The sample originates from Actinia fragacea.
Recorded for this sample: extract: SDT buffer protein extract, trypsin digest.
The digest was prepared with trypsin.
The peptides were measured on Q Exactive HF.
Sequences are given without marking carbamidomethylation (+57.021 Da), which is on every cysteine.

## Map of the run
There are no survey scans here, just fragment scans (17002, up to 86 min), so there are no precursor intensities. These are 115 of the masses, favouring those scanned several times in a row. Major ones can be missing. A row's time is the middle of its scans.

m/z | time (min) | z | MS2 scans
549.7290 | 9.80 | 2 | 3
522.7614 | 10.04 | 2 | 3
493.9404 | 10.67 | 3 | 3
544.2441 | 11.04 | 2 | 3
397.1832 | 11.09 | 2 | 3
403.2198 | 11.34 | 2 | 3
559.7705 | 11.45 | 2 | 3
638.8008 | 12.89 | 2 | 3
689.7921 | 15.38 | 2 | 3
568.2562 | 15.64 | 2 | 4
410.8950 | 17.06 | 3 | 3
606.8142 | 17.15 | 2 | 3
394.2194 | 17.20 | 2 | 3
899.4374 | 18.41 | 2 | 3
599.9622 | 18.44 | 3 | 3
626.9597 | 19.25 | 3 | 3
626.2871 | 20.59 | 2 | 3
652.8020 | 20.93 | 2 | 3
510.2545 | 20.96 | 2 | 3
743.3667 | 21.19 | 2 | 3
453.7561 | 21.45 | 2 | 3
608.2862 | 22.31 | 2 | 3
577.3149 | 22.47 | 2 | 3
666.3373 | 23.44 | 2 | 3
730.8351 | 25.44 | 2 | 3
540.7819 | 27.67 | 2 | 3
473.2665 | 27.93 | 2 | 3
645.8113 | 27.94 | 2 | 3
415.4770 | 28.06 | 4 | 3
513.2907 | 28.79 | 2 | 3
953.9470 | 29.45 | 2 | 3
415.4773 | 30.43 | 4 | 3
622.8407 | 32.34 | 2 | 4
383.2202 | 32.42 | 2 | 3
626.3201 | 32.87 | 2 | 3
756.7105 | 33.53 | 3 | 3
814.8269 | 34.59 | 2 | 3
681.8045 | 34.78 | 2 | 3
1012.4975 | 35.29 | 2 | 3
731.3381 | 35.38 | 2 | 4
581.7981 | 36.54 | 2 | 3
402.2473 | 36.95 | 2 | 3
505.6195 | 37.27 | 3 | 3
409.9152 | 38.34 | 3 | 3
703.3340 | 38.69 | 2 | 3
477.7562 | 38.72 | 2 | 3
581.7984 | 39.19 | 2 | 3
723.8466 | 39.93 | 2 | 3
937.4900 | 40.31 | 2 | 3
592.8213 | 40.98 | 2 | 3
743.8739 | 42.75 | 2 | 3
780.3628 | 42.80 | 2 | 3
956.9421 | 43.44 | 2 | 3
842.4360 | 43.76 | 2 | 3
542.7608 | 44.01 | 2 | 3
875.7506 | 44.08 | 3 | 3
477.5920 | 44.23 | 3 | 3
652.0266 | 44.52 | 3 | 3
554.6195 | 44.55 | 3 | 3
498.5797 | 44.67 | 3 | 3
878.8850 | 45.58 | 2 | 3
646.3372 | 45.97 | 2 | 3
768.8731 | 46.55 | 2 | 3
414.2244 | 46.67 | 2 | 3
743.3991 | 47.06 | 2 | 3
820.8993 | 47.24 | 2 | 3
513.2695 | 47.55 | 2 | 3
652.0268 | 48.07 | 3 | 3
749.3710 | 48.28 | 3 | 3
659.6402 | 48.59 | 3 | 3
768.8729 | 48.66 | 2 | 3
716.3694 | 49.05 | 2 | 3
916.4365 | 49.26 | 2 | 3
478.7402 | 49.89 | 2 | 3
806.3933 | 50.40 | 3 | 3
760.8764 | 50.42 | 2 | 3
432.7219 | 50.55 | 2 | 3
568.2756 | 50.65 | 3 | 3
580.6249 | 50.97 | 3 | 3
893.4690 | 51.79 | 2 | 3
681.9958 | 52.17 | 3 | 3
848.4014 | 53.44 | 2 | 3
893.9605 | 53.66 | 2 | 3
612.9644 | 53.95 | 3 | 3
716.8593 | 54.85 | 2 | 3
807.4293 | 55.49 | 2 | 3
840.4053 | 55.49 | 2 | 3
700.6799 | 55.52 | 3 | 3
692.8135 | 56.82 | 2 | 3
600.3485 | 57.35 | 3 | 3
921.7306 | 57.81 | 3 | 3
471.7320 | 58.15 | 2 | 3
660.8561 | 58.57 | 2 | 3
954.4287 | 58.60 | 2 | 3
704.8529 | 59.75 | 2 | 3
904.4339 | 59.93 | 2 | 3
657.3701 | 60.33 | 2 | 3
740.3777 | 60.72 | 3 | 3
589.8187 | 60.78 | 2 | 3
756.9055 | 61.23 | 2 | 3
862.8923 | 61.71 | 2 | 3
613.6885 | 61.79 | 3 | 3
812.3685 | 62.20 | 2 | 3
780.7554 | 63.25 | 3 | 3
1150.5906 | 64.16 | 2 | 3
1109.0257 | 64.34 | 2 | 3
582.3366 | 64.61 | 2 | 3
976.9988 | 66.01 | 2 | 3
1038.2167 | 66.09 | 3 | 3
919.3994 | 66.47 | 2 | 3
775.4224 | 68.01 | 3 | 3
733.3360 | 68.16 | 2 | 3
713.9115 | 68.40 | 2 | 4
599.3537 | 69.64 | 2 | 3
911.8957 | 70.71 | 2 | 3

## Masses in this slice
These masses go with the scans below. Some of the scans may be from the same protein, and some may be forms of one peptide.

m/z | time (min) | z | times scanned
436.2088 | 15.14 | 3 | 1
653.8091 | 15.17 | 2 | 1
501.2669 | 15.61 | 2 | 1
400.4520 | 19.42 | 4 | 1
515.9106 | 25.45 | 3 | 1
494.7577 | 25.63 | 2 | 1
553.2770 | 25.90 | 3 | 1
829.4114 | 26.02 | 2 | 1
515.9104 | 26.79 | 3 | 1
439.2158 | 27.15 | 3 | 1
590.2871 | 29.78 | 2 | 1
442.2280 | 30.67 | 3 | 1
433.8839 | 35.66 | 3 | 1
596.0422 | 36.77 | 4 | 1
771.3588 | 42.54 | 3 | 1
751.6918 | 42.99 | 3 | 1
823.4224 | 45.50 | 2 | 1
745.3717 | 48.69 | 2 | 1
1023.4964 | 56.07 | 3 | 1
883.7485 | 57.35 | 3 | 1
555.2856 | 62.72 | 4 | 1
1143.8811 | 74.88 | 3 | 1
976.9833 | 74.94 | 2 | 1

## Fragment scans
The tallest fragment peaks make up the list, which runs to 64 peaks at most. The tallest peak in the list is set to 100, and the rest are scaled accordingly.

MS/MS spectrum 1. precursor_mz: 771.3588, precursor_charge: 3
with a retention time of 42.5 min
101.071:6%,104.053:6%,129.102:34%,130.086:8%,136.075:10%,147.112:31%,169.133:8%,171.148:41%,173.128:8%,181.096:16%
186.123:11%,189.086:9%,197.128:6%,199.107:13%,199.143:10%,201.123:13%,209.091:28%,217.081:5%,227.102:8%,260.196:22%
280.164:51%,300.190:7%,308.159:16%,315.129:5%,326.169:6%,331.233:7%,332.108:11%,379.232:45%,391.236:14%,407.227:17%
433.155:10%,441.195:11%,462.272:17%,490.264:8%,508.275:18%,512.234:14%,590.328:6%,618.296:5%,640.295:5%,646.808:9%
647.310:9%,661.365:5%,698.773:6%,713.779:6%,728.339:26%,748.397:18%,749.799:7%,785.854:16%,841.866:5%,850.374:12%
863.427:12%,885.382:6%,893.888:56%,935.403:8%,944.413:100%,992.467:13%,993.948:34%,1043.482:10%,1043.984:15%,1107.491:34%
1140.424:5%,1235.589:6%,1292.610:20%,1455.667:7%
Sequence: EPVVTSEDYGKDEDSAQAMLK
Estimated probability: 99%
From: Spectrin alpha chain, non-erythrocytic 1-like (LOC116308157, A0A6P8J9G7, Actinia tenebrosa)
Annotated peaks: Imm-Q at 101.071 | Imm-M at 104.053 | y1-H2O at 129.102 | y1-NH3 at 130.086 | Imm-Y at 136.075 | y1 at 147.112 | internal PV-CO at 169.133 | internal VV-CO at 171.148 | internal VT-CO at 173.128 | internal GK at 186.123 | internal TS at 189.086 | internal PV at 197.128 | a2 at 199.107 | internal VV at 199.143 | internal VT at 201.123 | b2-H2O at 209.091 | internal SE at 217.081 | b2 at 227.102 | y2 at 260.196 | internal VVT at 300.190 | b3-H2O at 308.159 | b3 at 326.169 | internal SED at 332.108 | y3 at 391.236 | b4-H2O at 407.227 | internal TSED at 433.155 | y4 at 462.272 | b5-H2O at 508.275 | y5 at 590.328 | y11++ at 618.296 | y12++ at 646.808 | y12++ M+1 at 647.310 | y6 at 661.365 | y13++ at 728.339 | y7 at 748.397 | y14++ at 785.854 | y15-NH3++ at 841.866 | y15++ at 850.374 | y8 at 863.427 | y16-NH3++ at 885.382 | y16++ at 893.888 | y17-H2O++ at 935.403 | y17++ at 944.413 | y9 at 992.467 | y18++ at 993.948 | y19++ at 1043.482 | y19++ M+1 at 1043.984 | y10 at 1107.491 | y11 at 1235.589 | y12 at 1292.610 | y13 at 1455.667

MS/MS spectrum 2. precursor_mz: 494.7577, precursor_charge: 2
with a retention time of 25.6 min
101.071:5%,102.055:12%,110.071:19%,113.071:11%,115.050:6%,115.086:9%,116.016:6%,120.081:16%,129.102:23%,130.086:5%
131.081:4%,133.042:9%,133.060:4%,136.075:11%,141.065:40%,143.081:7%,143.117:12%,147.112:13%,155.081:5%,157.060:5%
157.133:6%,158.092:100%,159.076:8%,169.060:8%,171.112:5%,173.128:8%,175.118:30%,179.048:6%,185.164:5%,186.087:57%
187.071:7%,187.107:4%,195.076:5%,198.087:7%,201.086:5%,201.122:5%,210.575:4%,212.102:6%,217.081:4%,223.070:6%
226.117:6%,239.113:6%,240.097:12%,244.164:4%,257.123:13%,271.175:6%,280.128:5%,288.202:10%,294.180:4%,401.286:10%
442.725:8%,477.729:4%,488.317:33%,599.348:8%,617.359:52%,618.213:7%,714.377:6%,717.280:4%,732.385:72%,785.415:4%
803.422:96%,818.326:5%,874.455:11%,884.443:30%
Sequence: NAADESLLR
Estimated probability: 99%
From: Radixin-like (LOC116303169, A0A6P8INA7, Actinia tenebrosa)
Annotated peaks: Imm-E at 102.055 | internal AA-CO at 115.086 | internal AA at 143.081 | a2 at 158.092 | internal AD-CO at 159.076 | b2-NH3 at 169.060 | internal SL-CO at 173.128 | y1 at 175.118 | b2 at 186.087 | internal AD at 187.071 | internal SL at 201.122 | internal ES at 217.081 | b3-H2O at 239.113 | b3-NH3 at 240.097 | b3 at 257.123 | y2-NH3 at 271.175 | y2 at 288.202 | y3 at 401.286 | y4 at 488.317 | y5-H2O at 599.348 | y5 at 617.359 | y6-H2O at 714.377 | y6 at 732.385 | y7-H2O at 785.415 | y7 at 803.422 | y8 at 874.455

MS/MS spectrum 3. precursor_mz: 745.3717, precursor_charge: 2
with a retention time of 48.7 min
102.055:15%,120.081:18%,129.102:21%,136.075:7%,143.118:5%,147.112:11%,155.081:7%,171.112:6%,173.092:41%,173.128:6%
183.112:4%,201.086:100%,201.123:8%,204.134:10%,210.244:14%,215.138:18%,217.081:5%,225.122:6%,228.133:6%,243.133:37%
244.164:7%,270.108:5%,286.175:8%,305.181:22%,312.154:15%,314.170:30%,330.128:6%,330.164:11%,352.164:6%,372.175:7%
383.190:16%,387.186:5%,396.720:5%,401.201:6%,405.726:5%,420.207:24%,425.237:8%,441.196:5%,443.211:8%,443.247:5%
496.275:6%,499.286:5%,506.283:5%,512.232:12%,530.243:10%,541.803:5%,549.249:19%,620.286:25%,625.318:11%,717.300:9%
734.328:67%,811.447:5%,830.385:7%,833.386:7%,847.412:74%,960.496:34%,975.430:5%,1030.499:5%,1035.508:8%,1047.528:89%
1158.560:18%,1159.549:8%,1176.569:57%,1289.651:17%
Sequence: AEIESLLNAEDTGK
Estimated probability: 99%
From: Spectrin alpha chain, non-erythrocytic 1-like (LOC116308157, A0A6P8J9G7, Actinia tenebrosa)
Annotated peaks: Imm-E at 102.055 | y1-H2O at 129.102 | y1 at 147.112 | a2 at 173.092 | internal SL-CO at 173.128 | internal SL-H2O at 183.112 | b2 at 201.086 | internal SL at 201.123 | y2 at 204.134 | internal EI-CO at 215.138 | internal ES at 217.081 | internal EI-H2O at 225.122 | internal LN at 228.133 | internal EI at 243.133 | a3 at 286.175 | y3 at 305.181 | internal IES-H2O at 312.154 | b3 at 314.170 | internal IES at 330.164 | internal EIE at 372.175 | y4 at 420.207 | b4 at 443.211 | internal IESL at 443.247 | b5-H2O at 512.232 | b5 at 530.243 | y5 at 549.249 | y6 at 620.286 | b6-H2O at 625.318 | y7-NH3 at 717.300 | y7 at 734.328 | y8-NH3 at 830.385 | y8 at 847.412 | y9 at 960.496 | y10-NH3 at 1030.499 | y10 at 1047.528 | y11-H2O at 1158.560 | y11-NH3 at 1159.549 | y11 at 1176.569 | y12 at 1289.651

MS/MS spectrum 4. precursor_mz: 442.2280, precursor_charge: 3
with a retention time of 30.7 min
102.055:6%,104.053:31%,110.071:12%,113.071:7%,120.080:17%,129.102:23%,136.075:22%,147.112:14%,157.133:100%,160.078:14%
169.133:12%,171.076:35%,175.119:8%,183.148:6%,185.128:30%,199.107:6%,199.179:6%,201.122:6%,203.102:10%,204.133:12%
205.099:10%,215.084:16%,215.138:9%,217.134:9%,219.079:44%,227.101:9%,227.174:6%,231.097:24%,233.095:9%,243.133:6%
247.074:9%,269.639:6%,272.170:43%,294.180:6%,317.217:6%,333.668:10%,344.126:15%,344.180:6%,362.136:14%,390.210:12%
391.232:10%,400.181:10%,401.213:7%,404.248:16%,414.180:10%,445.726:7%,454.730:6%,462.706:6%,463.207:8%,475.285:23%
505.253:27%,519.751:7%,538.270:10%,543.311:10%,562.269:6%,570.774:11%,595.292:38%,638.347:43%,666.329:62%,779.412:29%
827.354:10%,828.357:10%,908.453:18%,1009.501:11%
Sequence: ALMTEIAGHEPR
Estimated probability: 99%
From: Spectrin alpha chain, non-erythrocytic 1-like (LOC116308157, A0A6P8J9G7, Actinia tenebrosa)
Annotated peaks: Imm-E at 102.055 | Imm-M at 104.053 | Imm-H at 110.071 | a2 at 157.133 | y1 at 175.119 | b2 at 185.128 | internal EP-CO at 199.107 | internal TE-CO at 203.102 | internal MT-CO at 205.099 | internal MT-H2O at 215.084 | internal EI-CO at 215.138 | internal EP at 227.101 | internal TE at 231.097 | internal MT at 233.095 | internal EI at 243.133 | y4++ at 269.639 | y2 at 272.170 | y6++ at 333.668 | internal MTE-H2O at 344.126 | internal TEI at 344.180 | internal MTE at 362.136 | y7++ at 390.210 | y3 at 401.213 | y8-H2O++ at 445.726 | y8++ at 454.730 | y9++ at 505.253 | y4 at 538.270 | y10++ at 570.774 | y5 at 595.292 | y6 at 666.329 | y7 at 779.412 | y8 at 908.453 | y9 at 1009.501

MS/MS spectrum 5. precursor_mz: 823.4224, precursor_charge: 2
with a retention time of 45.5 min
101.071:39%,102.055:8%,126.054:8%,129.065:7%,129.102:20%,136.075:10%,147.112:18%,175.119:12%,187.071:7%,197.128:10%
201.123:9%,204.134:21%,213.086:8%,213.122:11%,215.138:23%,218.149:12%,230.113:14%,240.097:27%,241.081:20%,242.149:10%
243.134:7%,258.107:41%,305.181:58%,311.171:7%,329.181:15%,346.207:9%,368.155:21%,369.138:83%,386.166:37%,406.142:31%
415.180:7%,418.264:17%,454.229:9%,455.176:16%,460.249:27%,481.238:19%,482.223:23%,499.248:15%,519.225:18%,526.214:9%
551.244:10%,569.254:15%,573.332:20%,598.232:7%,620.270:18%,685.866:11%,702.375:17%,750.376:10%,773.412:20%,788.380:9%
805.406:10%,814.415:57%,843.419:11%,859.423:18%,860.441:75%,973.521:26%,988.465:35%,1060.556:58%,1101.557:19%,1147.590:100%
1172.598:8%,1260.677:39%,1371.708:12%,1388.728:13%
Sequence: QEQLSSLSAELNQAK
Estimated probability: 99%
From: Radixin-like (LOC116303169, A0A6P8INA7, Actinia tenebrosa)
Annotated peaks: a1 at 101.071 | Imm-E at 102.055 | y1-H2O at 129.102 | y1 at 147.112 | y2-NH3 at 201.123 | internal EL-CO at 215.138 | y2 at 218.149 | a2 at 230.113 | b2-H2O at 240.097 | b2-NH3 at 241.081 | internal QL at 242.149 | internal EL at 243.134 | b2 at 258.107 | y3-NH3 at 329.181 | y3 at 346.207 | b3-H2O at 368.155 | b3-NH3 at 369.138 | b3 at 386.166 | y4 at 460.249 | b4-H2O at 481.238 | b4-NH3 at 482.223 | b4 at 499.248 | b5-NH3 at 569.254 | y5 at 573.332 | y13-H2O++ at 685.866 | y6 at 702.375 | y7 at 773.412 | prec-H2O++ at 814.415 | y8-NH3 at 843.419 | y8 at 860.441 | y9 at 973.521 | y10 at 1060.556 | y11 at 1147.590 | y12 at 1260.677 | y13-NH3 at 1371.708 | y13 at 1388.728

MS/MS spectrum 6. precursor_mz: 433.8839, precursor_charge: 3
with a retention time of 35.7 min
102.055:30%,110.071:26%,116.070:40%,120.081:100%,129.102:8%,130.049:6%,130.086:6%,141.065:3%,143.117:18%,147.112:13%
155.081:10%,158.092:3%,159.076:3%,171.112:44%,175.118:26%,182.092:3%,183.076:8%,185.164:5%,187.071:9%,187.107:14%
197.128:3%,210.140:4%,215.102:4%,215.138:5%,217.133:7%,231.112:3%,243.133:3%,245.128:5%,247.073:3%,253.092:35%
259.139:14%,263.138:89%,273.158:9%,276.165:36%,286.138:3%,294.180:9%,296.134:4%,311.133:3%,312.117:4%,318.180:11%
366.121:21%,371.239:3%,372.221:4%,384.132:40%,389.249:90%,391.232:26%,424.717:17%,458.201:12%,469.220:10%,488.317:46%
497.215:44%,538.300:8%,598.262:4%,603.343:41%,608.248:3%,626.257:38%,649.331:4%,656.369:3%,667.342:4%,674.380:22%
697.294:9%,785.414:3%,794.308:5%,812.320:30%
Sequence: HDMLEADVITR
Estimated probability: 99%
From: Spectrin alpha chain, non-erythrocytic 1-like (LOC116308157, A0A6P8J9G7, Actinia tenebrosa)
Annotated peaks: Imm-E at 102.055 | Imm-H at 110.071 | y1-NH3 at 158.092 | internal AD-CO at 159.076 | y1 at 175.118 | internal AD at 187.071 | internal DV-CO at 187.107 | internal IT-H2O at 197.128 | internal DV at 215.102 | internal IT at 215.138 | internal LE at 243.133 | internal DM at 247.073 | b2 at 253.092 | y2-NH3 at 259.139 | y2 at 276.165 | internal ADV at 286.138 | b3-H2O at 366.121 | y3-H2O at 371.239 | y3-NH3 at 372.221 | b3 at 384.132 | y3 at 389.249 | a4 at 469.220 | y4 at 488.317 | b4 at 497.215 | a5 at 598.262 | y5 at 603.343 | b5-H2O at 608.248 | b5 at 626.257 | y6-H2O at 656.369 | y6 at 674.380 | b6 at 697.294 | y7-H2O at 785.414 | b7-H2O at 794.308 | b7 at 812.320

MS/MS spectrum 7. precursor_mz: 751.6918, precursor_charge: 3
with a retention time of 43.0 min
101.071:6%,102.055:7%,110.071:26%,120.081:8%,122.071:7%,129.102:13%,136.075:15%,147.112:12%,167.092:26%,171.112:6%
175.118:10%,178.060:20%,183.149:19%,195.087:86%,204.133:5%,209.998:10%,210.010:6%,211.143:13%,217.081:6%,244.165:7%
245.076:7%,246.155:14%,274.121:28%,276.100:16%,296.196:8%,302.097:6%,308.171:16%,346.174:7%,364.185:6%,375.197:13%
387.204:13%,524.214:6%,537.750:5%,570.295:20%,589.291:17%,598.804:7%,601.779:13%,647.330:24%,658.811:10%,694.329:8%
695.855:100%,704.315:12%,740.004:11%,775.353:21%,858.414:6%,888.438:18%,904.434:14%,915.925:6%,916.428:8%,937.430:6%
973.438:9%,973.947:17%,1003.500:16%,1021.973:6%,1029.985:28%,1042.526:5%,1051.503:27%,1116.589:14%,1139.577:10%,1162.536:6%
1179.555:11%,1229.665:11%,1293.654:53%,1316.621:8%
Sequence: GHLDDSLQAHQYLADVDEAR
Estimated probability: 99%
From: Spectrin alpha chain, non-erythrocytic 1-like (LOC116308157, A0A6P8J9G7, Actinia tenebrosa)
Annotated peaks: Imm-Q at 101.071 | Imm-E at 102.055 | Imm-H at 110.071 | Imm-Y at 136.075 | a2 at 167.092 | y1 at 175.118 | b2 at 195.087 | internal DE-CO at 217.081 | internal DE at 245.076 | y2 at 246.155 | b3 at 308.171 | y3 at 375.197 | b10++ at 537.750 | y5 at 589.291 | b11++ at 601.779 | y11++ at 658.811 | y12++ at 694.329 | y6 at 704.315 | y7 at 775.353 | y15++ at 858.414 | y8 at 888.438 | y16++ at 915.925 | y16++ M+1 at 916.428 | b9 at 937.430 | y17++ at 973.438 | y17++ M+1 at 973.947 | y18++ at 1029.985 | y9 at 1051.503 | y10-NH3 at 1162.536 | y10 at 1179.555 | y11 at 1316.621

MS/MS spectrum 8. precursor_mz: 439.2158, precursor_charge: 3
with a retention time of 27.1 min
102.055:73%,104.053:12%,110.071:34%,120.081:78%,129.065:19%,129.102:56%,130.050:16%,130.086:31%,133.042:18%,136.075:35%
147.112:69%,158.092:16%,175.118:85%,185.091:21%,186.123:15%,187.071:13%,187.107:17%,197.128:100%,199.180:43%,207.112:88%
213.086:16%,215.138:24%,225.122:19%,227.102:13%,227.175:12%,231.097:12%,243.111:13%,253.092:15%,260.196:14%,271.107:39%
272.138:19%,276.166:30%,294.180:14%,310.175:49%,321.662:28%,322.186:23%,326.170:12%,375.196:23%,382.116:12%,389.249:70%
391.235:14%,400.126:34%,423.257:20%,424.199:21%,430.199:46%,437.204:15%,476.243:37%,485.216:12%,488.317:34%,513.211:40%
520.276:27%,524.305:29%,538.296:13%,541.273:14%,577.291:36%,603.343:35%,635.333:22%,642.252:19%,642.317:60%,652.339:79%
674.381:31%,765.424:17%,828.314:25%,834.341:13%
Against scan 6, this peptide measures about 16.00 Da heavier. Shared peaks include scan 6's b2, y1, y2, y3, y4, y5 and y6. Moved by the same mass: scan 6's b3 to 400.126, b4 to 513.211, b5 to 642.252, b7 to 828.314.
Sequence: HDM(+15.99)LEADVITR
Estimated probability: 99%
From: Spectrin alpha chain, non-erythrocytic 1-like (LOC116308157, A0A6P8J9G7, Actinia tenebrosa)
Annotated peaks: Imm-E at 102.055 | Imm-M at 104.053 | Imm-H at 110.071 | y1-NH3 at 158.092 | y1 at 175.118 | y3-H2O++ at 186.123 | b2 at 253.092 | y2 at 276.166 | b3-H2O at 382.116 | y3 at 389.249 | b3 at 400.126 | a4 at 485.216 | y4 at 488.317 | b4 at 513.211 | y5 at 603.343 | b5 at 642.252 | y6 at 674.381 | b7 at 828.314

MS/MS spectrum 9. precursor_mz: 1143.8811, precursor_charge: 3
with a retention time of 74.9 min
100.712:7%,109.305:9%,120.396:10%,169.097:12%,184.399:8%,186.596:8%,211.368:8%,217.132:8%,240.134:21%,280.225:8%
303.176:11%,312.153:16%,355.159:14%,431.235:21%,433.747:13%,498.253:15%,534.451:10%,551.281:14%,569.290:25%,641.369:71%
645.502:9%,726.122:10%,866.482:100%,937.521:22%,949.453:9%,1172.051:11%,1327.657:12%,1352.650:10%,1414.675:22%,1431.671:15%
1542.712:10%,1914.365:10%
Sequence: DTLPAAPASDPFAQFMNIQSSSDTAPQPIQQR
Estimated probability: 90%
From: Uncharacterized protein (LOC116299047, A0A6P8I8D8, Actinia tenebrosa)
Annotated peaks: internal PA at 169.097 | internal PAA at 240.134 | y2 at 303.176 | b3-H2O at 312.153 | y3 at 431.235 | y7++ at 433.747 | b5 at 498.253 | b6-H2O at 551.281 | b6 at 569.290 | y5 at 641.369 | y7 at 866.482 | y8 at 937.521 | y12 at 1327.657 | y13 at 1414.675

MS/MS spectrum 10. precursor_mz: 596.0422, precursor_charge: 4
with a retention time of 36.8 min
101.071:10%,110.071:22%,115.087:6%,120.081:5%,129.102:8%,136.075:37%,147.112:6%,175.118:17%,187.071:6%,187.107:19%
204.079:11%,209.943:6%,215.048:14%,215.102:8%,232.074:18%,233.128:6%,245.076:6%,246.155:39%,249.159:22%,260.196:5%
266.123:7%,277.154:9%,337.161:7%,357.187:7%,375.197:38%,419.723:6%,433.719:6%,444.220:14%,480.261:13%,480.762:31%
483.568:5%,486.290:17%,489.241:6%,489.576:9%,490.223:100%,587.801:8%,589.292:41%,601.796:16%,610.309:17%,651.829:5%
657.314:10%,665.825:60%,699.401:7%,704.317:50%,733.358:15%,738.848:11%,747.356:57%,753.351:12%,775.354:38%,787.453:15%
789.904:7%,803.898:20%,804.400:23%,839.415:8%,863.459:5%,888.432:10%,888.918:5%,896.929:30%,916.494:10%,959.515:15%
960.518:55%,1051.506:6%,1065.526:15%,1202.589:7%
Against scan 7, the neutral mass is about 128.09 Da heavier. The peaks in common include that scan's y1, y2, y3, y5, y6, y7, y8 and y9. Shifted by that mass, divided by the ion's charge: that scan's b9 to 1065.526 (b10 here), b10++ to 601.796 (b11++ here), b11++ to 665.825 (b12++ here).
Sequence: KGHLDDSLQAHQYLADVDEAR
Estimated probability: 99%
From: Spectrin alpha chain, non-erythrocytic 1-like (LOC116308157, A0A6P8J9G7, Actinia tenebrosa)
Annotated peaks: Imm-Q at 101.071 | Imm-H at 110.071 | Imm-Y at 136.075 | y1 at 175.118 | internal AD at 187.071 | internal DV-CO at 187.107 | internal DV at 215.102 | internal DE at 245.076 | y2 at 246.155 | internal YL-CO at 249.159 | internal HQ at 266.123 | internal YL at 277.154 | internal QAH at 337.161 | y3-H2O at 357.187 | y3 at 375.197 | b8++ at 433.719 | b12+++ at 444.220 | b9-NH3++ at 489.241 | y4 at 490.223 | y5 at 589.292 | b11++ at 601.796 | b12-NH3++ at 657.314 | b12++ at 665.825 | y6 at 704.317 | b13-NH3++ at 738.848 | b13++ at 747.356 | b7 at 753.351 | y7 at 775.354 | b14++ at 803.898 | b14++ M+1 at 804.400 | b15++ at 839.415 | y8 at 888.432 | b16++ at 896.929 | y9 at 1051.506 | b10 at 1065.526 | b11 at 1202.589

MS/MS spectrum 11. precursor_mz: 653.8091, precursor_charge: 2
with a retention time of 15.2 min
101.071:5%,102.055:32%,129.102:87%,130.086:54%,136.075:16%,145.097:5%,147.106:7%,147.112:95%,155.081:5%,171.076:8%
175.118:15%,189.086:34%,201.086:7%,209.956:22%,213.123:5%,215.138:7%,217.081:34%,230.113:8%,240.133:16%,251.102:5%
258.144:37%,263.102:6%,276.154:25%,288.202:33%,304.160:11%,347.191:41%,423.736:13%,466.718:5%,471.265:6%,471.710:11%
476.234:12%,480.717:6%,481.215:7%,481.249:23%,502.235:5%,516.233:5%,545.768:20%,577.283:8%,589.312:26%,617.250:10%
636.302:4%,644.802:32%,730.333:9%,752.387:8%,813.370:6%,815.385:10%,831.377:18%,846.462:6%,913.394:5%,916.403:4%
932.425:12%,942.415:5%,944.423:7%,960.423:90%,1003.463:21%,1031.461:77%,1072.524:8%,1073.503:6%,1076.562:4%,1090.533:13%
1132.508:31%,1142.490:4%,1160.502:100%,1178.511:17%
Sequence: SEEDRLTEAEK
Estimated probability: 99%
From: a variant or close relative of Radixin-like (LOC116303169, A0A6P8INA7, Actinia tenebrosa)
Annotated peaks: Imm-E at 102.055 | y1-H2O at 129.102 | y1-NH3 at 130.086 | y1 at 147.112 | a2 at 189.086 | internal EA at 201.086 | internal LT at 215.138 | b2 at 217.081 | y2-H2O at 258.144 | y2 at 276.154 | y3 at 347.191 | y7++ at 423.736 | b8-H2O++ at 471.710 | y4 at 476.234 | b8++ at 480.717 | b8++ M+1 at 481.215 | y8++ at 481.249 | b9++ at 516.233 | y9++ at 545.768 | y5 at 577.283 | b5 at 617.250 | prec-H2O++ at 644.802 | b6 at 730.333 | b7-H2O at 813.370 | b7 at 831.377 | y7 at 846.462 | a8 at 932.425 | b8-H2O at 942.415 | b8 at 960.423 | a9 at 1003.463 | b9 at 1031.461 | y9-H2O at 1072.524 | y9-NH3 at 1073.503 | y9 at 1090.533 | a10 at 1132.508 | b10-H2O at 1142.490 | b10 at 1160.502

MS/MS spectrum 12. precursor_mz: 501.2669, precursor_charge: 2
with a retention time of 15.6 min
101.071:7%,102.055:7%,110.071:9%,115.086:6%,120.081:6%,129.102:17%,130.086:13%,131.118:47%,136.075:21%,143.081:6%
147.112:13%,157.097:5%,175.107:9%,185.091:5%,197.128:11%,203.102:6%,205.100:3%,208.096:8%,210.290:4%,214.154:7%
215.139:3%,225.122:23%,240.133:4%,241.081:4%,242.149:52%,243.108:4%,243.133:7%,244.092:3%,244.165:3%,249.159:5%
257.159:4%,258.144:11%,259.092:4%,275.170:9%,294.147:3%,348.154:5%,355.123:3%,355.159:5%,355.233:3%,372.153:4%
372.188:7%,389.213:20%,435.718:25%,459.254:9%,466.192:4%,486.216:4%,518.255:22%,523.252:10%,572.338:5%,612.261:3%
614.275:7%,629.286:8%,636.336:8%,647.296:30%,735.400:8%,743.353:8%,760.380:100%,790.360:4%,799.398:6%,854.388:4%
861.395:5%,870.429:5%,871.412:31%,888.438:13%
Sequence: IQLEENQK
Estimated probability: 99%
From: Radixin-like (LOC116303169, A0A6P8INA7, Actinia tenebrosa)
Annotated peaks: Imm-Q at 101.071 | Imm-E at 102.055 | y1-H2O at 129.102 | y1-NH3 at 130.086 | y1 at 147.112 | a2 at 214.154 | internal LE-CO at 215.139 | b2-NH3 at 225.122 | internal EE-H2O at 241.081 | b2 at 242.149 | internal NQ at 243.108 | internal LE at 243.133 | internal EN at 244.092 | y2-H2O at 257.159 | y2-NH3 at 258.144 | internal EE at 259.092 | y2 at 275.170 | b3 at 355.233 | y3-NH3 at 372.188 | y3 at 389.213 | y7-H2O++ at 435.718 | internal LEEN at 486.216 | y4 at 518.255 | y5-H2O at 629.286 | y5 at 647.296 | y6-NH3 at 743.353 | y6 at 760.380 | y7-H2O at 870.429 | y7-NH3 at 871.412 | y7 at 888.438

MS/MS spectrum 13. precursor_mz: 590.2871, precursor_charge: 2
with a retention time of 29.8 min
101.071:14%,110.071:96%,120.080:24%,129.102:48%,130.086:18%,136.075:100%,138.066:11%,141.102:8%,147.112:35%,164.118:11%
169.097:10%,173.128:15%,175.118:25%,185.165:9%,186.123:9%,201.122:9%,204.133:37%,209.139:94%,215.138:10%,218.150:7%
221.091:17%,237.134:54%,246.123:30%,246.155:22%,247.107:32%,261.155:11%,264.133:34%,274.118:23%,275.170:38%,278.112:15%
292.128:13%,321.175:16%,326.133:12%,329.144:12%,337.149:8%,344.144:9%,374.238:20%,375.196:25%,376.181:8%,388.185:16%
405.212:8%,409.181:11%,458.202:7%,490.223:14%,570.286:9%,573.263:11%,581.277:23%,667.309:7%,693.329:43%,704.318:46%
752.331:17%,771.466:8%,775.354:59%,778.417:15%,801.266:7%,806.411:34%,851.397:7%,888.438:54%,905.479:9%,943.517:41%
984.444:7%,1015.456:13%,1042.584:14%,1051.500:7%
Compared with scan 7, this peptide measures about 1073.49 Da lighter. The peaks in common include that scan's y1, y2, y3, y6, y7, y8 and y9.
Sequence: QYLADVDEAR
Estimated probability: 99%
From: Spectrin alpha chain, non-erythrocytic 1-like (LOC116308157, A0A6P8J9G7, Actinia tenebrosa)
Annotated peaks: a1 at 101.071 | Imm-Y at 136.075 | y1 at 175.118 | y2 at 246.155 | a2 at 264.133 | b2-H2O at 274.118 | b2 at 292.128 | internal VDE-H2O at 326.133 | internal VDE at 344.144 | y3 at 375.196 | y7++ at 388.185 | b3 at 405.212 | y4 at 490.223 | b5-H2O at 573.263 | prec-H2O++ at 581.277 | y6 at 704.318 | y7 at 775.354 | y8 at 888.438 | y9 at 1051.500

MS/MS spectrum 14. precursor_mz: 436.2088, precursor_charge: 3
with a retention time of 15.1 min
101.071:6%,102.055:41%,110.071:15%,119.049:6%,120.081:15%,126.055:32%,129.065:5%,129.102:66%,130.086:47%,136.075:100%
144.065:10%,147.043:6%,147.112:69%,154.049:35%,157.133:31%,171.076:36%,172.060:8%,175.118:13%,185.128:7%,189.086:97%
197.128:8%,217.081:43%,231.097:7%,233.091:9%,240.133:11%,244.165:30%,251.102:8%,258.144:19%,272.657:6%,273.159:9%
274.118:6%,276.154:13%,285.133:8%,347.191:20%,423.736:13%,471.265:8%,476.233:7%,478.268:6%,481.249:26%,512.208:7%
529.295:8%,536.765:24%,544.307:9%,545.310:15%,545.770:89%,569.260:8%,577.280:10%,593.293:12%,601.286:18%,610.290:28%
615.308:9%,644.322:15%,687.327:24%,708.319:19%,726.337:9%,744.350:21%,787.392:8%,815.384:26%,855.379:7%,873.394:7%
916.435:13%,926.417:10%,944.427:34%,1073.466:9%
Same neutral mass as scan 11, at another charge and at about the same time. The peaks in common include scan 11's y1, y2, y3, y4, y5, y7++, y8++ and y9++.
Sequence: SEEDRLTEAEK
Estimated probability: 99%
From: a variant or close relative of Radixin-like (LOC116303169, A0A6P8INA7, Actinia tenebrosa)
Annotated peaks: Imm-E at 102.055 | y1-H2O at 129.102 | y1-NH3 at 130.086 | y1 at 147.112 | a2 at 189.086 | b2 at 217.081 | y2-H2O at 258.144 | y2 at 276.154 | y3 at 347.191 | y7++ at 423.736 | y4 at 476.233 | y8++ at 481.249 | y9-H2O++ at 536.765 | y9++ at 545.770 | y5 at 577.280 | y10-H2O++ at 601.286 | y10++ at 610.290

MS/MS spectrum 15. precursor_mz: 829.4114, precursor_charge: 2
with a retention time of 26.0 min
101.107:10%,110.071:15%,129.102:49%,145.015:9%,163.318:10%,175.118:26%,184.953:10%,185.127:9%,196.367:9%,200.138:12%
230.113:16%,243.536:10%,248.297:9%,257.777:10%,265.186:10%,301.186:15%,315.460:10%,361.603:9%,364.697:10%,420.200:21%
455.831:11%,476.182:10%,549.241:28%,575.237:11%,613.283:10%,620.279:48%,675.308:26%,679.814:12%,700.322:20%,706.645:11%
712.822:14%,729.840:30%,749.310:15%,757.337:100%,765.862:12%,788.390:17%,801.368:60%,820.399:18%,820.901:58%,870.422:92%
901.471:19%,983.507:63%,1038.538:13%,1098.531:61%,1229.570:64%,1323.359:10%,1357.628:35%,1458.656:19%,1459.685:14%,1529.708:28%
Sequence: KATQMDIIHAENMR
Estimated probability: 99%
From: Radixin-like (LOC116303169, A0A6P8INA7, Actinia tenebrosa)
Annotated peaks: a1 at 101.107 | Imm-H at 110.071 | y1 at 175.118 | b2 at 200.138 | internal TQ at 230.113 | b3 at 301.186 | y3 at 420.200 | internal TQMD at 476.182 | y4 at 549.241 | y5 at 620.279 | b6 at 675.308 | y12++ at 729.840 | y6 at 757.337 | b7 at 788.390 | prec-H2O++ at 820.399 | prec-NH3++ at 820.901 | y7 at 870.422 | b8 at 901.471 | y8 at 983.507 | b9 at 1038.538 | y9 at 1098.531 | y10 at 1229.570 | y11 at 1357.628 | y13 at 1529.708

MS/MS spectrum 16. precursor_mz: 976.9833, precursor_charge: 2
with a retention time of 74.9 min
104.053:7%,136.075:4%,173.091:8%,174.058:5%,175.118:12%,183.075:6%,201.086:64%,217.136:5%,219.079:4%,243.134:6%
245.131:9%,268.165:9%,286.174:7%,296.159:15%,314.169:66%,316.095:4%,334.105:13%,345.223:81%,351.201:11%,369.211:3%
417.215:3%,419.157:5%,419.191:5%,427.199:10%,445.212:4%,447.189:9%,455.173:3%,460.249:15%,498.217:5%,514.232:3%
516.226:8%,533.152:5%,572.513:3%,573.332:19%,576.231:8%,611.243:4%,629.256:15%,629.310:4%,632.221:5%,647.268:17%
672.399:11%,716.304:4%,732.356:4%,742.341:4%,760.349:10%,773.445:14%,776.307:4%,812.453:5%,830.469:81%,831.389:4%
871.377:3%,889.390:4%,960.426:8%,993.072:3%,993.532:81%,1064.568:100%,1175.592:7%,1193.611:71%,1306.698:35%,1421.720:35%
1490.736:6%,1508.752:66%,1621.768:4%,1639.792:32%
Sequence: EAIMSDLEAYGTVIDGLR
Estimated probability: 99%
From: Spectrin alpha chain, non-erythrocytic 1-like (LOC116308157, A0A6P8J9G7, Actinia tenebrosa)
Annotated peaks: Imm-M at 104.053 | Imm-Y at 136.075 | a2 at 173.091 | y1 at 175.118 | b2-H2O at 183.075 | b2 at 201.086 | internal IM-CO at 217.136 | internal MS at 219.079 | internal LE at 243.134 | internal IM at 245.131 | a3 at 286.174 | b3-H2O at 296.159 | b3 at 314.169 | internal MSD-H2O at 316.095 | internal MSD at 334.105 | y3 at 345.223 | a4 at 417.215 | b4-H2O at 427.199 | b4 at 445.212 | internal IMSD at 447.189 | y4 at 460.249 | b5-H2O at 514.232 | y5 at 573.332 | b6-H2O at 629.256 | b6 at 647.268 | y6 at 672.399 | a7 at 732.356 | b7-H2O at 742.341 | b7 at 760.349 | y7 at 773.445 | y8-H2O at 812.453 | y8 at 830.469 | b8-H2O at 871.377 | b8 at 889.390 | b9 at 960.426 | y9 at 993.532 | y10 at 1064.568 | y11-H2O at 1175.592 | y11 at 1193.611 | y12 at 1306.698 | y13 at 1421.720 | y14-H2O at 1490.736 | y14 at 1508.752 | y15-H2O at 1621.768 | y15 at 1639.792

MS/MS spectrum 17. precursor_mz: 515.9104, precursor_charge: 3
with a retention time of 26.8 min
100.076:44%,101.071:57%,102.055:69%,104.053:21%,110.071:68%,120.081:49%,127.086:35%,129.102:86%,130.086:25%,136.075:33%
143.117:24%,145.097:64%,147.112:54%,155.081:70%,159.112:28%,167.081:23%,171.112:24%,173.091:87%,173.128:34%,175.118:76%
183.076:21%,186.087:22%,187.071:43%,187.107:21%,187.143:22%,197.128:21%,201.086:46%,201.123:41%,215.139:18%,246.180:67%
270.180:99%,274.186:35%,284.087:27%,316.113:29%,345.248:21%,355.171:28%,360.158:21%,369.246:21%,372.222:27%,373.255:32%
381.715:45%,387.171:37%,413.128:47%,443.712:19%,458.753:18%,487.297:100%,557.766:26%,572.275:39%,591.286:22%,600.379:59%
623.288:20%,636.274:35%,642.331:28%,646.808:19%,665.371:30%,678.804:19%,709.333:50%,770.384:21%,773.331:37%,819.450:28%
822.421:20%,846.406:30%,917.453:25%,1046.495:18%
Sequence: ATQMDIIHAENM(+15.99)R
Estimated probability: 99%
From: Radixin-like (LOC116303169, A0A6P8INA7, Actinia tenebrosa)
Annotated peaks: Imm-Q at 101.071 | Imm-E at 102.055 | Imm-M at 104.053 | Imm-H at 110.071 | a2 at 145.097 | b2-H2O at 155.081 | b2 at 173.091 | y1 at 175.118 | y6-CH4SO++ at 355.171 | internal MDI at 360.158 | y6++ at 387.171 | y7++ at 443.712 | y9++ at 557.766 | y5-CH4SO at 572.275 | y10-CH4SO++ at 591.286 | y10++ at 623.288 | y5 at 636.274 | y11-NH3++ at 678.804 | y6-CH4SO at 709.333 | y6 at 773.331 | y7-CH4SO at 822.421

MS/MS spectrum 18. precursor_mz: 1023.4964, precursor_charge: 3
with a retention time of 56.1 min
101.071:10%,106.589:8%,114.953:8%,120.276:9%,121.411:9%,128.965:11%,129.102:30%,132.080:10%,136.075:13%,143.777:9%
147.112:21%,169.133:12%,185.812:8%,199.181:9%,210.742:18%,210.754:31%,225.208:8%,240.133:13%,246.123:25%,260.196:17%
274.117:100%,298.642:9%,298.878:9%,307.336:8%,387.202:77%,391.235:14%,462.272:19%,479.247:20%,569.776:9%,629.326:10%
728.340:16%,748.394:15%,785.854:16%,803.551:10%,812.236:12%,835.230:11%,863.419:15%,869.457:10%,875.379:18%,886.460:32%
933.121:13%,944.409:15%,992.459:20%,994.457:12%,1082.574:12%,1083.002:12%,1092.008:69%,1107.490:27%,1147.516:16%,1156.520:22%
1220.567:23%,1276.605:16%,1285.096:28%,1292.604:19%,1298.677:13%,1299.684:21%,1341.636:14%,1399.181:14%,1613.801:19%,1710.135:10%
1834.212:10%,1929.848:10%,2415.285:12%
Against scan 1, the neutral mass is about 756.41 Da heavier. Shared peaks include that scan's y7, y8, y9, y10, y12, y13++, y14++ and y17++. Shifted by that mass: that scan's b3 to 1082.574 (b9 here).
Sequence: SWLLEKEPVVTSEDYGKDEDSAQAMLK
Estimated probability: 99%
From: Spectrin alpha chain, non-erythrocytic 1-like (LOC116308157, A0A6P8J9G7, Actinia tenebrosa)
Annotated peaks: Imm-Q at 101.071 | y1-H2O at 129.102 | Imm-Y at 136.075 | y1 at 147.112 | a2 at 246.123 | y2 at 260.196 | b2 at 274.117 | b3 at 387.202 | y3 at 391.235 | y4 at 462.272 | b5 at 629.326 | y13++ at 728.340 | y7 at 748.394 | y14++ at 785.854 | y8 at 863.419 | b7 at 886.460 | y17++ at 944.409 | y9 at 992.459 | b9 at 1082.574 | y20-H2O++ at 1083.002 | y20++ at 1092.008 | y10 at 1107.490 | y21-H2O++ at 1147.516 | y21++ at 1156.520 | y22++ at 1220.567 | y23++ at 1285.096 | y12 at 1292.604 | y24++ at 1341.636 | b14 at 1613.801

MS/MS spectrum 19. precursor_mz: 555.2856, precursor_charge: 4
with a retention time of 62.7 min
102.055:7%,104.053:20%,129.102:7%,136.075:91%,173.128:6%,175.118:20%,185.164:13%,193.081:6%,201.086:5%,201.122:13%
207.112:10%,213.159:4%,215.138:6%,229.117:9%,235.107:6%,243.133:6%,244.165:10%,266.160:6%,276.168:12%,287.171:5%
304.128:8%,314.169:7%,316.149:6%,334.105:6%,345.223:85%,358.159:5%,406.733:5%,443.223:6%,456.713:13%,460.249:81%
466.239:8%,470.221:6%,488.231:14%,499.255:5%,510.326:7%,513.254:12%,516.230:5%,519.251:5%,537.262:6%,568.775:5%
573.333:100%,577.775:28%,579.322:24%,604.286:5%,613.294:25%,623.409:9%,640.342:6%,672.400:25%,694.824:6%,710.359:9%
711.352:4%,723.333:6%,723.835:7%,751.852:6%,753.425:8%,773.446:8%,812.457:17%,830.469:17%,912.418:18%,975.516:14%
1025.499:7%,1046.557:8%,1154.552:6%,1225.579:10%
Compared with scan 16, this peptide measures about 265.16 Da heavier. The peaks in common include scan 16's y1, y3, y4, y5, y6, y7 and y8. Shifted by that mass: scan 16's b2 to 466.239 (b4 here), b3 to 579.322 (b5 here), b4 to 710.359 (b6 here), b6 to 912.418 (b8 here), b7 to 1025.499 (b9 here).
Sequence: KHEAIMSDLEAYGTVIDGLR
Estimated probability: 99%
From: Spectrin alpha chain, non-erythrocytic 1-like (LOC116308157, A0A6P8J9G7, Actinia tenebrosa)
Annotated peaks: Imm-E at 102.055 | Imm-M at 104.053 | Imm-Y at 136.075 | internal TV-CO at 173.128 | y1 at 175.118 | internal VI-CO at 185.164 | internal EA at 201.086 | internal TV at 201.122 | internal AY-CO at 207.112 | internal VI at 213.159 | internal LE-CO at 215.138 | internal DL at 229.117 | internal AY at 235.107 | internal LE at 243.133 | b2 at 266.160 | y5++ at 287.171 | internal EAI at 314.169 | internal SDL at 316.149 | internal MSD at 334.105 | y3 at 345.223 | internal DLE at 358.159 | y8-H2O++ at 406.733 | y4-NH3 at 443.223 | b8++ at 456.713 | y4 at 460.249 | b4 at 466.239 | b9++ at 513.254 | b10-H2O++ at 568.775 | y5 at 573.333 | b10++ at 577.775 | b5 at 579.322 | b11-H2O++ at 604.286 | b11++ at 613.294 | y6 at 672.400 | b12++ at 694.824 | b6 at 710.359 | b13++ at 723.333 | b13++ M+1 at 723.835 | y7 at 773.446 | y8-H2O at 812.457 | y8 at 830.469 | b8 at 912.418 | y9-H2O at 975.516 | b9 at 1025.499 | y10-H2O at 1046.557 | b10 at 1154.552 | b11 at 1225.579

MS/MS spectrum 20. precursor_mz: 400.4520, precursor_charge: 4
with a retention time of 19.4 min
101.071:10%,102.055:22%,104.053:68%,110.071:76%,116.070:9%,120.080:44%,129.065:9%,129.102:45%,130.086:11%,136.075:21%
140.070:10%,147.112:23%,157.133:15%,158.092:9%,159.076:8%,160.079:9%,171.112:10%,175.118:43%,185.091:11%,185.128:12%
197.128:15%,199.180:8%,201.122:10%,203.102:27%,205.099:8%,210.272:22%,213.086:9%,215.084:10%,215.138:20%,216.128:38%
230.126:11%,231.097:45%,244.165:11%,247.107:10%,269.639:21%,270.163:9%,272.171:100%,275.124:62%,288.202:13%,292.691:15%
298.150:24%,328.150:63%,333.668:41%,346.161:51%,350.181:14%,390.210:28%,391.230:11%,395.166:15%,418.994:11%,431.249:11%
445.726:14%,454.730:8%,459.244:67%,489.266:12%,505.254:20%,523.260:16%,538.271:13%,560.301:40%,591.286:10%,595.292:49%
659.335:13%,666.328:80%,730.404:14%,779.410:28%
Relative to scan 4, the neutral mass is about 274.12 Da heavier. The peaks in common include that scan's y4++, y5, y6, y6++, y7, y7++, y8++ and y9++. Moved by the same mass: that scan's b2 to 459.244 (b4 here).
Sequence: HHALMTEIAGHEPR
Estimated probability: 99%
From: Spectrin alpha chain, non-erythrocytic 1-like (LOC116308157, A0A6P8J9G7, Actinia tenebrosa)
Annotated peaks: internal AG-CO at 101.071 | Imm-E at 102.055 | Imm-M at 104.053 | Imm-H at 110.071 | internal AG at 129.065 | internal AL-CO at 157.133 | y1-NH3 at 158.092 | y1 at 175.118 | internal AL at 185.128 | internal TE-CO at 203.102 | internal TE-H2O at 213.086 | b4++ at 230.126 | internal TE at 231.097 | y4++ at 269.639 | y2 at 272.171 | b2 at 275.124 | y5++ at 298.150 | b3-H2O at 328.150 | y6++ at 333.668 | b3 at 346.161 | y7++ at 390.210 | internal AGHE at 395.166 | a4 at 431.249 | y8-H2O++ at 445.726 | y8++ at 454.730 | b4 at 459.244 | y9++ at 505.254 | y4 at 538.271 | y5 at 595.292 | y6 at 666.328 | y7 at 779.410

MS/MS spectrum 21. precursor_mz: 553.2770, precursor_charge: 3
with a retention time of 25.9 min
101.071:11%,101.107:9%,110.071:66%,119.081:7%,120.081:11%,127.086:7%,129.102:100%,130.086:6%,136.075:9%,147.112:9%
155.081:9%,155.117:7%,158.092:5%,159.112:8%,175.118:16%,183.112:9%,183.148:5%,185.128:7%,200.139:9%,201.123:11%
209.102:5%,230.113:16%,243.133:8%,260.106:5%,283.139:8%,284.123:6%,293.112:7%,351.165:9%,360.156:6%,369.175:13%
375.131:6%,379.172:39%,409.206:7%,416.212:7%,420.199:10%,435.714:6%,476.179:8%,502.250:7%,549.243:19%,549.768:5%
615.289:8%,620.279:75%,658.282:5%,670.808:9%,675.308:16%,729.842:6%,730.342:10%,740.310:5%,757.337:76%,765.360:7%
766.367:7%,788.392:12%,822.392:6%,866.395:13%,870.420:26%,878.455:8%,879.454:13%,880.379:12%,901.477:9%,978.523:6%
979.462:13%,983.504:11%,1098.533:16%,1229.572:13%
Same neutral mass as scan 15, in a different charge state and at about the same time. Shared peaks include that scan's y4, y5, y6, y7, y8, y9, y10 and y12++.
Sequence: KATQMDIIHAENMR
Estimated probability: 99%
From: Radixin-like (LOC116303169, A0A6P8INA7, Actinia tenebrosa)
Annotated peaks: Imm-Q at 101.071 | a1 at 101.107 | Imm-H at 110.071 | y1-NH3 at 158.092 | y1 at 175.118 | b2-NH3 at 183.112 | b2 at 200.139 | internal HA at 209.102 | internal TQ at 230.113 | internal QM at 260.106 | internal MDI at 360.156 | internal QMD at 375.131 | y6++ at 379.172 | y3 at 420.199 | y7++ at 435.714 | internal TQMD at 476.179 | y4 at 549.243 | y9++ at 549.768 | y10++ at 615.289 | y5 at 620.279 | b6-NH3 at 658.282 | y11-NH3++ at 670.808 | b6 at 675.308 | y12++ at 729.842 | y12++ M+1 at 730.342 | y6-NH3 at 740.310 | y6 at 757.337 | y13++ at 765.360 | b7 at 788.392 | y7 at 870.420 | b8 at 901.477 | y8 at 983.504 | y9 at 1098.533 | y10 at 1229.572

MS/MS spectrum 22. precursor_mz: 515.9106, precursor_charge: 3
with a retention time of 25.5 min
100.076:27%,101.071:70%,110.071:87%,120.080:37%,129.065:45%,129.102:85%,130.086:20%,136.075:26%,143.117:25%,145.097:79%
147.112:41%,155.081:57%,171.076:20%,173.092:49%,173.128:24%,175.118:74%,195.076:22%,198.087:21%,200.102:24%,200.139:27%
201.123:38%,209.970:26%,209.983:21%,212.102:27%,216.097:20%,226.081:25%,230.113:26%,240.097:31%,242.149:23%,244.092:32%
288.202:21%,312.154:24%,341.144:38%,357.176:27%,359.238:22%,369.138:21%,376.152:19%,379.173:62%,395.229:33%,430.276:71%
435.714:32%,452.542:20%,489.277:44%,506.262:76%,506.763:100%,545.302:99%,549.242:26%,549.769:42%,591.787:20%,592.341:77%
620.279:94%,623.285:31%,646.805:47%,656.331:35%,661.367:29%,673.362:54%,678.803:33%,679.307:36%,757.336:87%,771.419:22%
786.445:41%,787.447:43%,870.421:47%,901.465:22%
Same precursor as scan 17. A modification may sit on another residue here, which would move the fragments between the two sites. Recurring here: that scan's b2, y1 and y10++.
Sequence: ATQM(+15.99)DIIHAENMR
Estimated probability: 99%
From: Radixin-like (LOC116303169, A0A6P8INA7, Actinia tenebrosa)
Annotated peaks: Imm-Q at 101.071 | Imm-H at 110.071 | a2 at 145.097 | b2-H2O at 155.081 | b2 at 173.092 | y1 at 175.118 | internal M(+15.99)DI at 376.152 | y6++ at 379.173 | y7++ at 435.714 | y4 at 549.242 | y9++ at 549.769 | y5 at 620.279 | y10++ at 623.285 | y11-NH3++ at 678.803 | y11-NH3++ M+1 at 679.307 | y6 at 757.336 | y7 at 870.421

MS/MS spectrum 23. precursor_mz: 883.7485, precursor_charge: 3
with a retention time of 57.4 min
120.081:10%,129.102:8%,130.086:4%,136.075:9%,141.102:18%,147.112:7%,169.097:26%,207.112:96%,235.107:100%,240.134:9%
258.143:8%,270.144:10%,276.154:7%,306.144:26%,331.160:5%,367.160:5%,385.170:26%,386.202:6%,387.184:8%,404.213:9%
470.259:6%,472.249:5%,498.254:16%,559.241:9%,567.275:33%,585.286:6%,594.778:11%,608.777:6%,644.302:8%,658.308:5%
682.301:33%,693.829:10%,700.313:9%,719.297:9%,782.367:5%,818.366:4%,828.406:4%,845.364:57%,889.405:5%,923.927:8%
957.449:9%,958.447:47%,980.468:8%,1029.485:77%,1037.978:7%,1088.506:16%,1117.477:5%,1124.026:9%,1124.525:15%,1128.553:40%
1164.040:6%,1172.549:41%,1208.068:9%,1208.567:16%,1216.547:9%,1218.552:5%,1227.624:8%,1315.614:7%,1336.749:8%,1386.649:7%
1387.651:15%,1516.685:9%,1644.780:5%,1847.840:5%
Sequence: SFAPATDISDKECVVALYDYQEK
Estimated probability: 99%
From: Spectrin alpha chain, non-erythrocytic 1-like (LOC116308157, A0A6P8J9G7, Actinia tenebrosa)
Annotated peaks: Imm-F at 120.081 | y1-H2O at 129.102 | y1-NH3 at 130.086 | Imm-Y at 136.075 | internal AP-CO at 141.102 | y1 at 147.112 | internal AP at 169.097 | a2 at 207.112 | b2 at 235.107 | internal APA at 240.134 | y2-H2O at 258.143 | internal PAT at 270.144 | y2 at 276.154 | b3 at 306.144 | internal SDK at 331.160 | internal PATD at 385.170 | y3-H2O at 386.202 | y3-NH3 at 387.184 | y3 at 404.213 | internal PATDI at 498.254 | y4 at 567.275 | internal PATDIS at 585.286 | y5 at 682.301 | y6 at 845.364 | y15++ at 923.927 | y7 at 958.447 | y16++ at 980.468 | y8 at 1029.485 | y17++ at 1037.978 | y18++ at 1088.506 | y19++ at 1124.026 | y19++ M+1 at 1124.525 | y9 at 1128.553 | y20-NH3++ at 1164.040 | y20++ at 1172.549 | y21++ at 1208.068 | y21++ M+1 at 1208.567 | y10 at 1227.624 | y11 at 1387.651 | y12 at 1516.685 | y13 at 1644.780

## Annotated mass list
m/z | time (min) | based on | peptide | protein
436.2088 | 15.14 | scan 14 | SEEDRLTEAEK | a variant or close relative of Radixin-like (A0A6P8INA7)
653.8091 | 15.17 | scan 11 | SEEDRLTEAEK | a variant or close relative of Radixin-like (A0A6P8INA7)
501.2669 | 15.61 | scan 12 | IQLEENQK | Radixin-like (A0A6P8INA7)
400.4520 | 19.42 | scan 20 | HHALMTEIAGHEPR | Spectrin alpha chain, non-erythrocytic 1-like (A0A6P8J9G7)
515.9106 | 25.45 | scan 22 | ATQM(+15.99)DIIHAENMR | Radixin-like (A0A6P8INA7)
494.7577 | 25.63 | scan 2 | NAADESLLR | Radixin-like (A0A6P8INA7)
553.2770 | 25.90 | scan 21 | KATQMDIIHAENMR | Radixin-like (A0A6P8INA7)
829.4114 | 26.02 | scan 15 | KATQMDIIHAENMR | Radixin-like (A0A6P8INA7)
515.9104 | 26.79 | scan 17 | ATQMDIIHAENM(+15.99)R | Radixin-like (A0A6P8INA7)
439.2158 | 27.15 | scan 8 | HDM(+15.99)LEADVITR | Spectrin alpha chain, non-erythrocytic 1-like (A0A6P8J9G7)
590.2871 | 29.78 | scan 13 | QYLADVDEAR | Spectrin alpha chain, non-erythrocytic 1-like (A0A6P8J9G7)
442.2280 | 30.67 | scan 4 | ALMTEIAGHEPR | Spectrin alpha chain, non-erythrocytic 1-like (A0A6P8J9G7)
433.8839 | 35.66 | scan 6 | HDMLEADVITR | Spectrin alpha chain, non-erythrocytic 1-like (A0A6P8J9G7)
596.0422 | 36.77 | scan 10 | KGHLDDSLQAHQYLADVDEAR | Spectrin alpha chain, non-erythrocytic 1-like (A0A6P8J9G7)
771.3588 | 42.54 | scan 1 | EPVVTSEDYGKDEDSAQAMLK | Spectrin alpha chain, non-erythrocytic 1-like (A0A6P8J9G7)
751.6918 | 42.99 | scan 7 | GHLDDSLQAHQYLADVDEAR | Spectrin alpha chain, non-erythrocytic 1-like (A0A6P8J9G7)
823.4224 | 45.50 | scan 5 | QEQLSSLSAELNQAK | Radixin-like (A0A6P8INA7)
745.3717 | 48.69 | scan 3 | AEIESLLNAEDTGK | Spectrin alpha chain, non-erythrocytic 1-like (A0A6P8J9G7)
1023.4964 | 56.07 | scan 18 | SWLLEKEPVVTSEDYGKDEDSAQAMLK | Spectrin alpha chain, non-erythrocytic 1-like (A0A6P8J9G7)
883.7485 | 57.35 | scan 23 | SFAPATDISDKECVVALYDYQEK | Spectrin alpha chain, non-erythrocytic 1-like (A0A6P8J9G7)
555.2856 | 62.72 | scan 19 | KHEAIMSDLEAYGTVIDGLR | Spectrin alpha chain, non-erythrocytic 1-like (A0A6P8J9G7)
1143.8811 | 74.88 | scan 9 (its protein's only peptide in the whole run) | DTLPAAPASDPFAQFMNIQSSSDTAPQPIQQR | Uncharacterized protein (A0A6P8I8D8) (rests on one peptide)
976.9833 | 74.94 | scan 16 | EAIMSDLEAYGTVIDGLR | Spectrin alpha chain, non-erythrocytic 1-like (A0A6P8J9G7)

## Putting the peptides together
- Scans 1, 3, 4, 6, 7, 8, 10, 13, 16, 18, 19, 20 and 23: 12 peptides of Spectrin alpha chain, non-erythrocytic 1-like (LOC116308157, A0A6P8J9G7, Actinia tenebrosa). These scans cover residues 698-711, 723-733, 829-842, 886-953 and 961-983 of its 2414 residues.
- Scans 2, 5, 11, 12, 14, 15, 17, 21 and 22: 6 peptides of Radixin-like (LOC116303169, A0A6P8INA7, Actinia tenebrosa) or of its close relatives.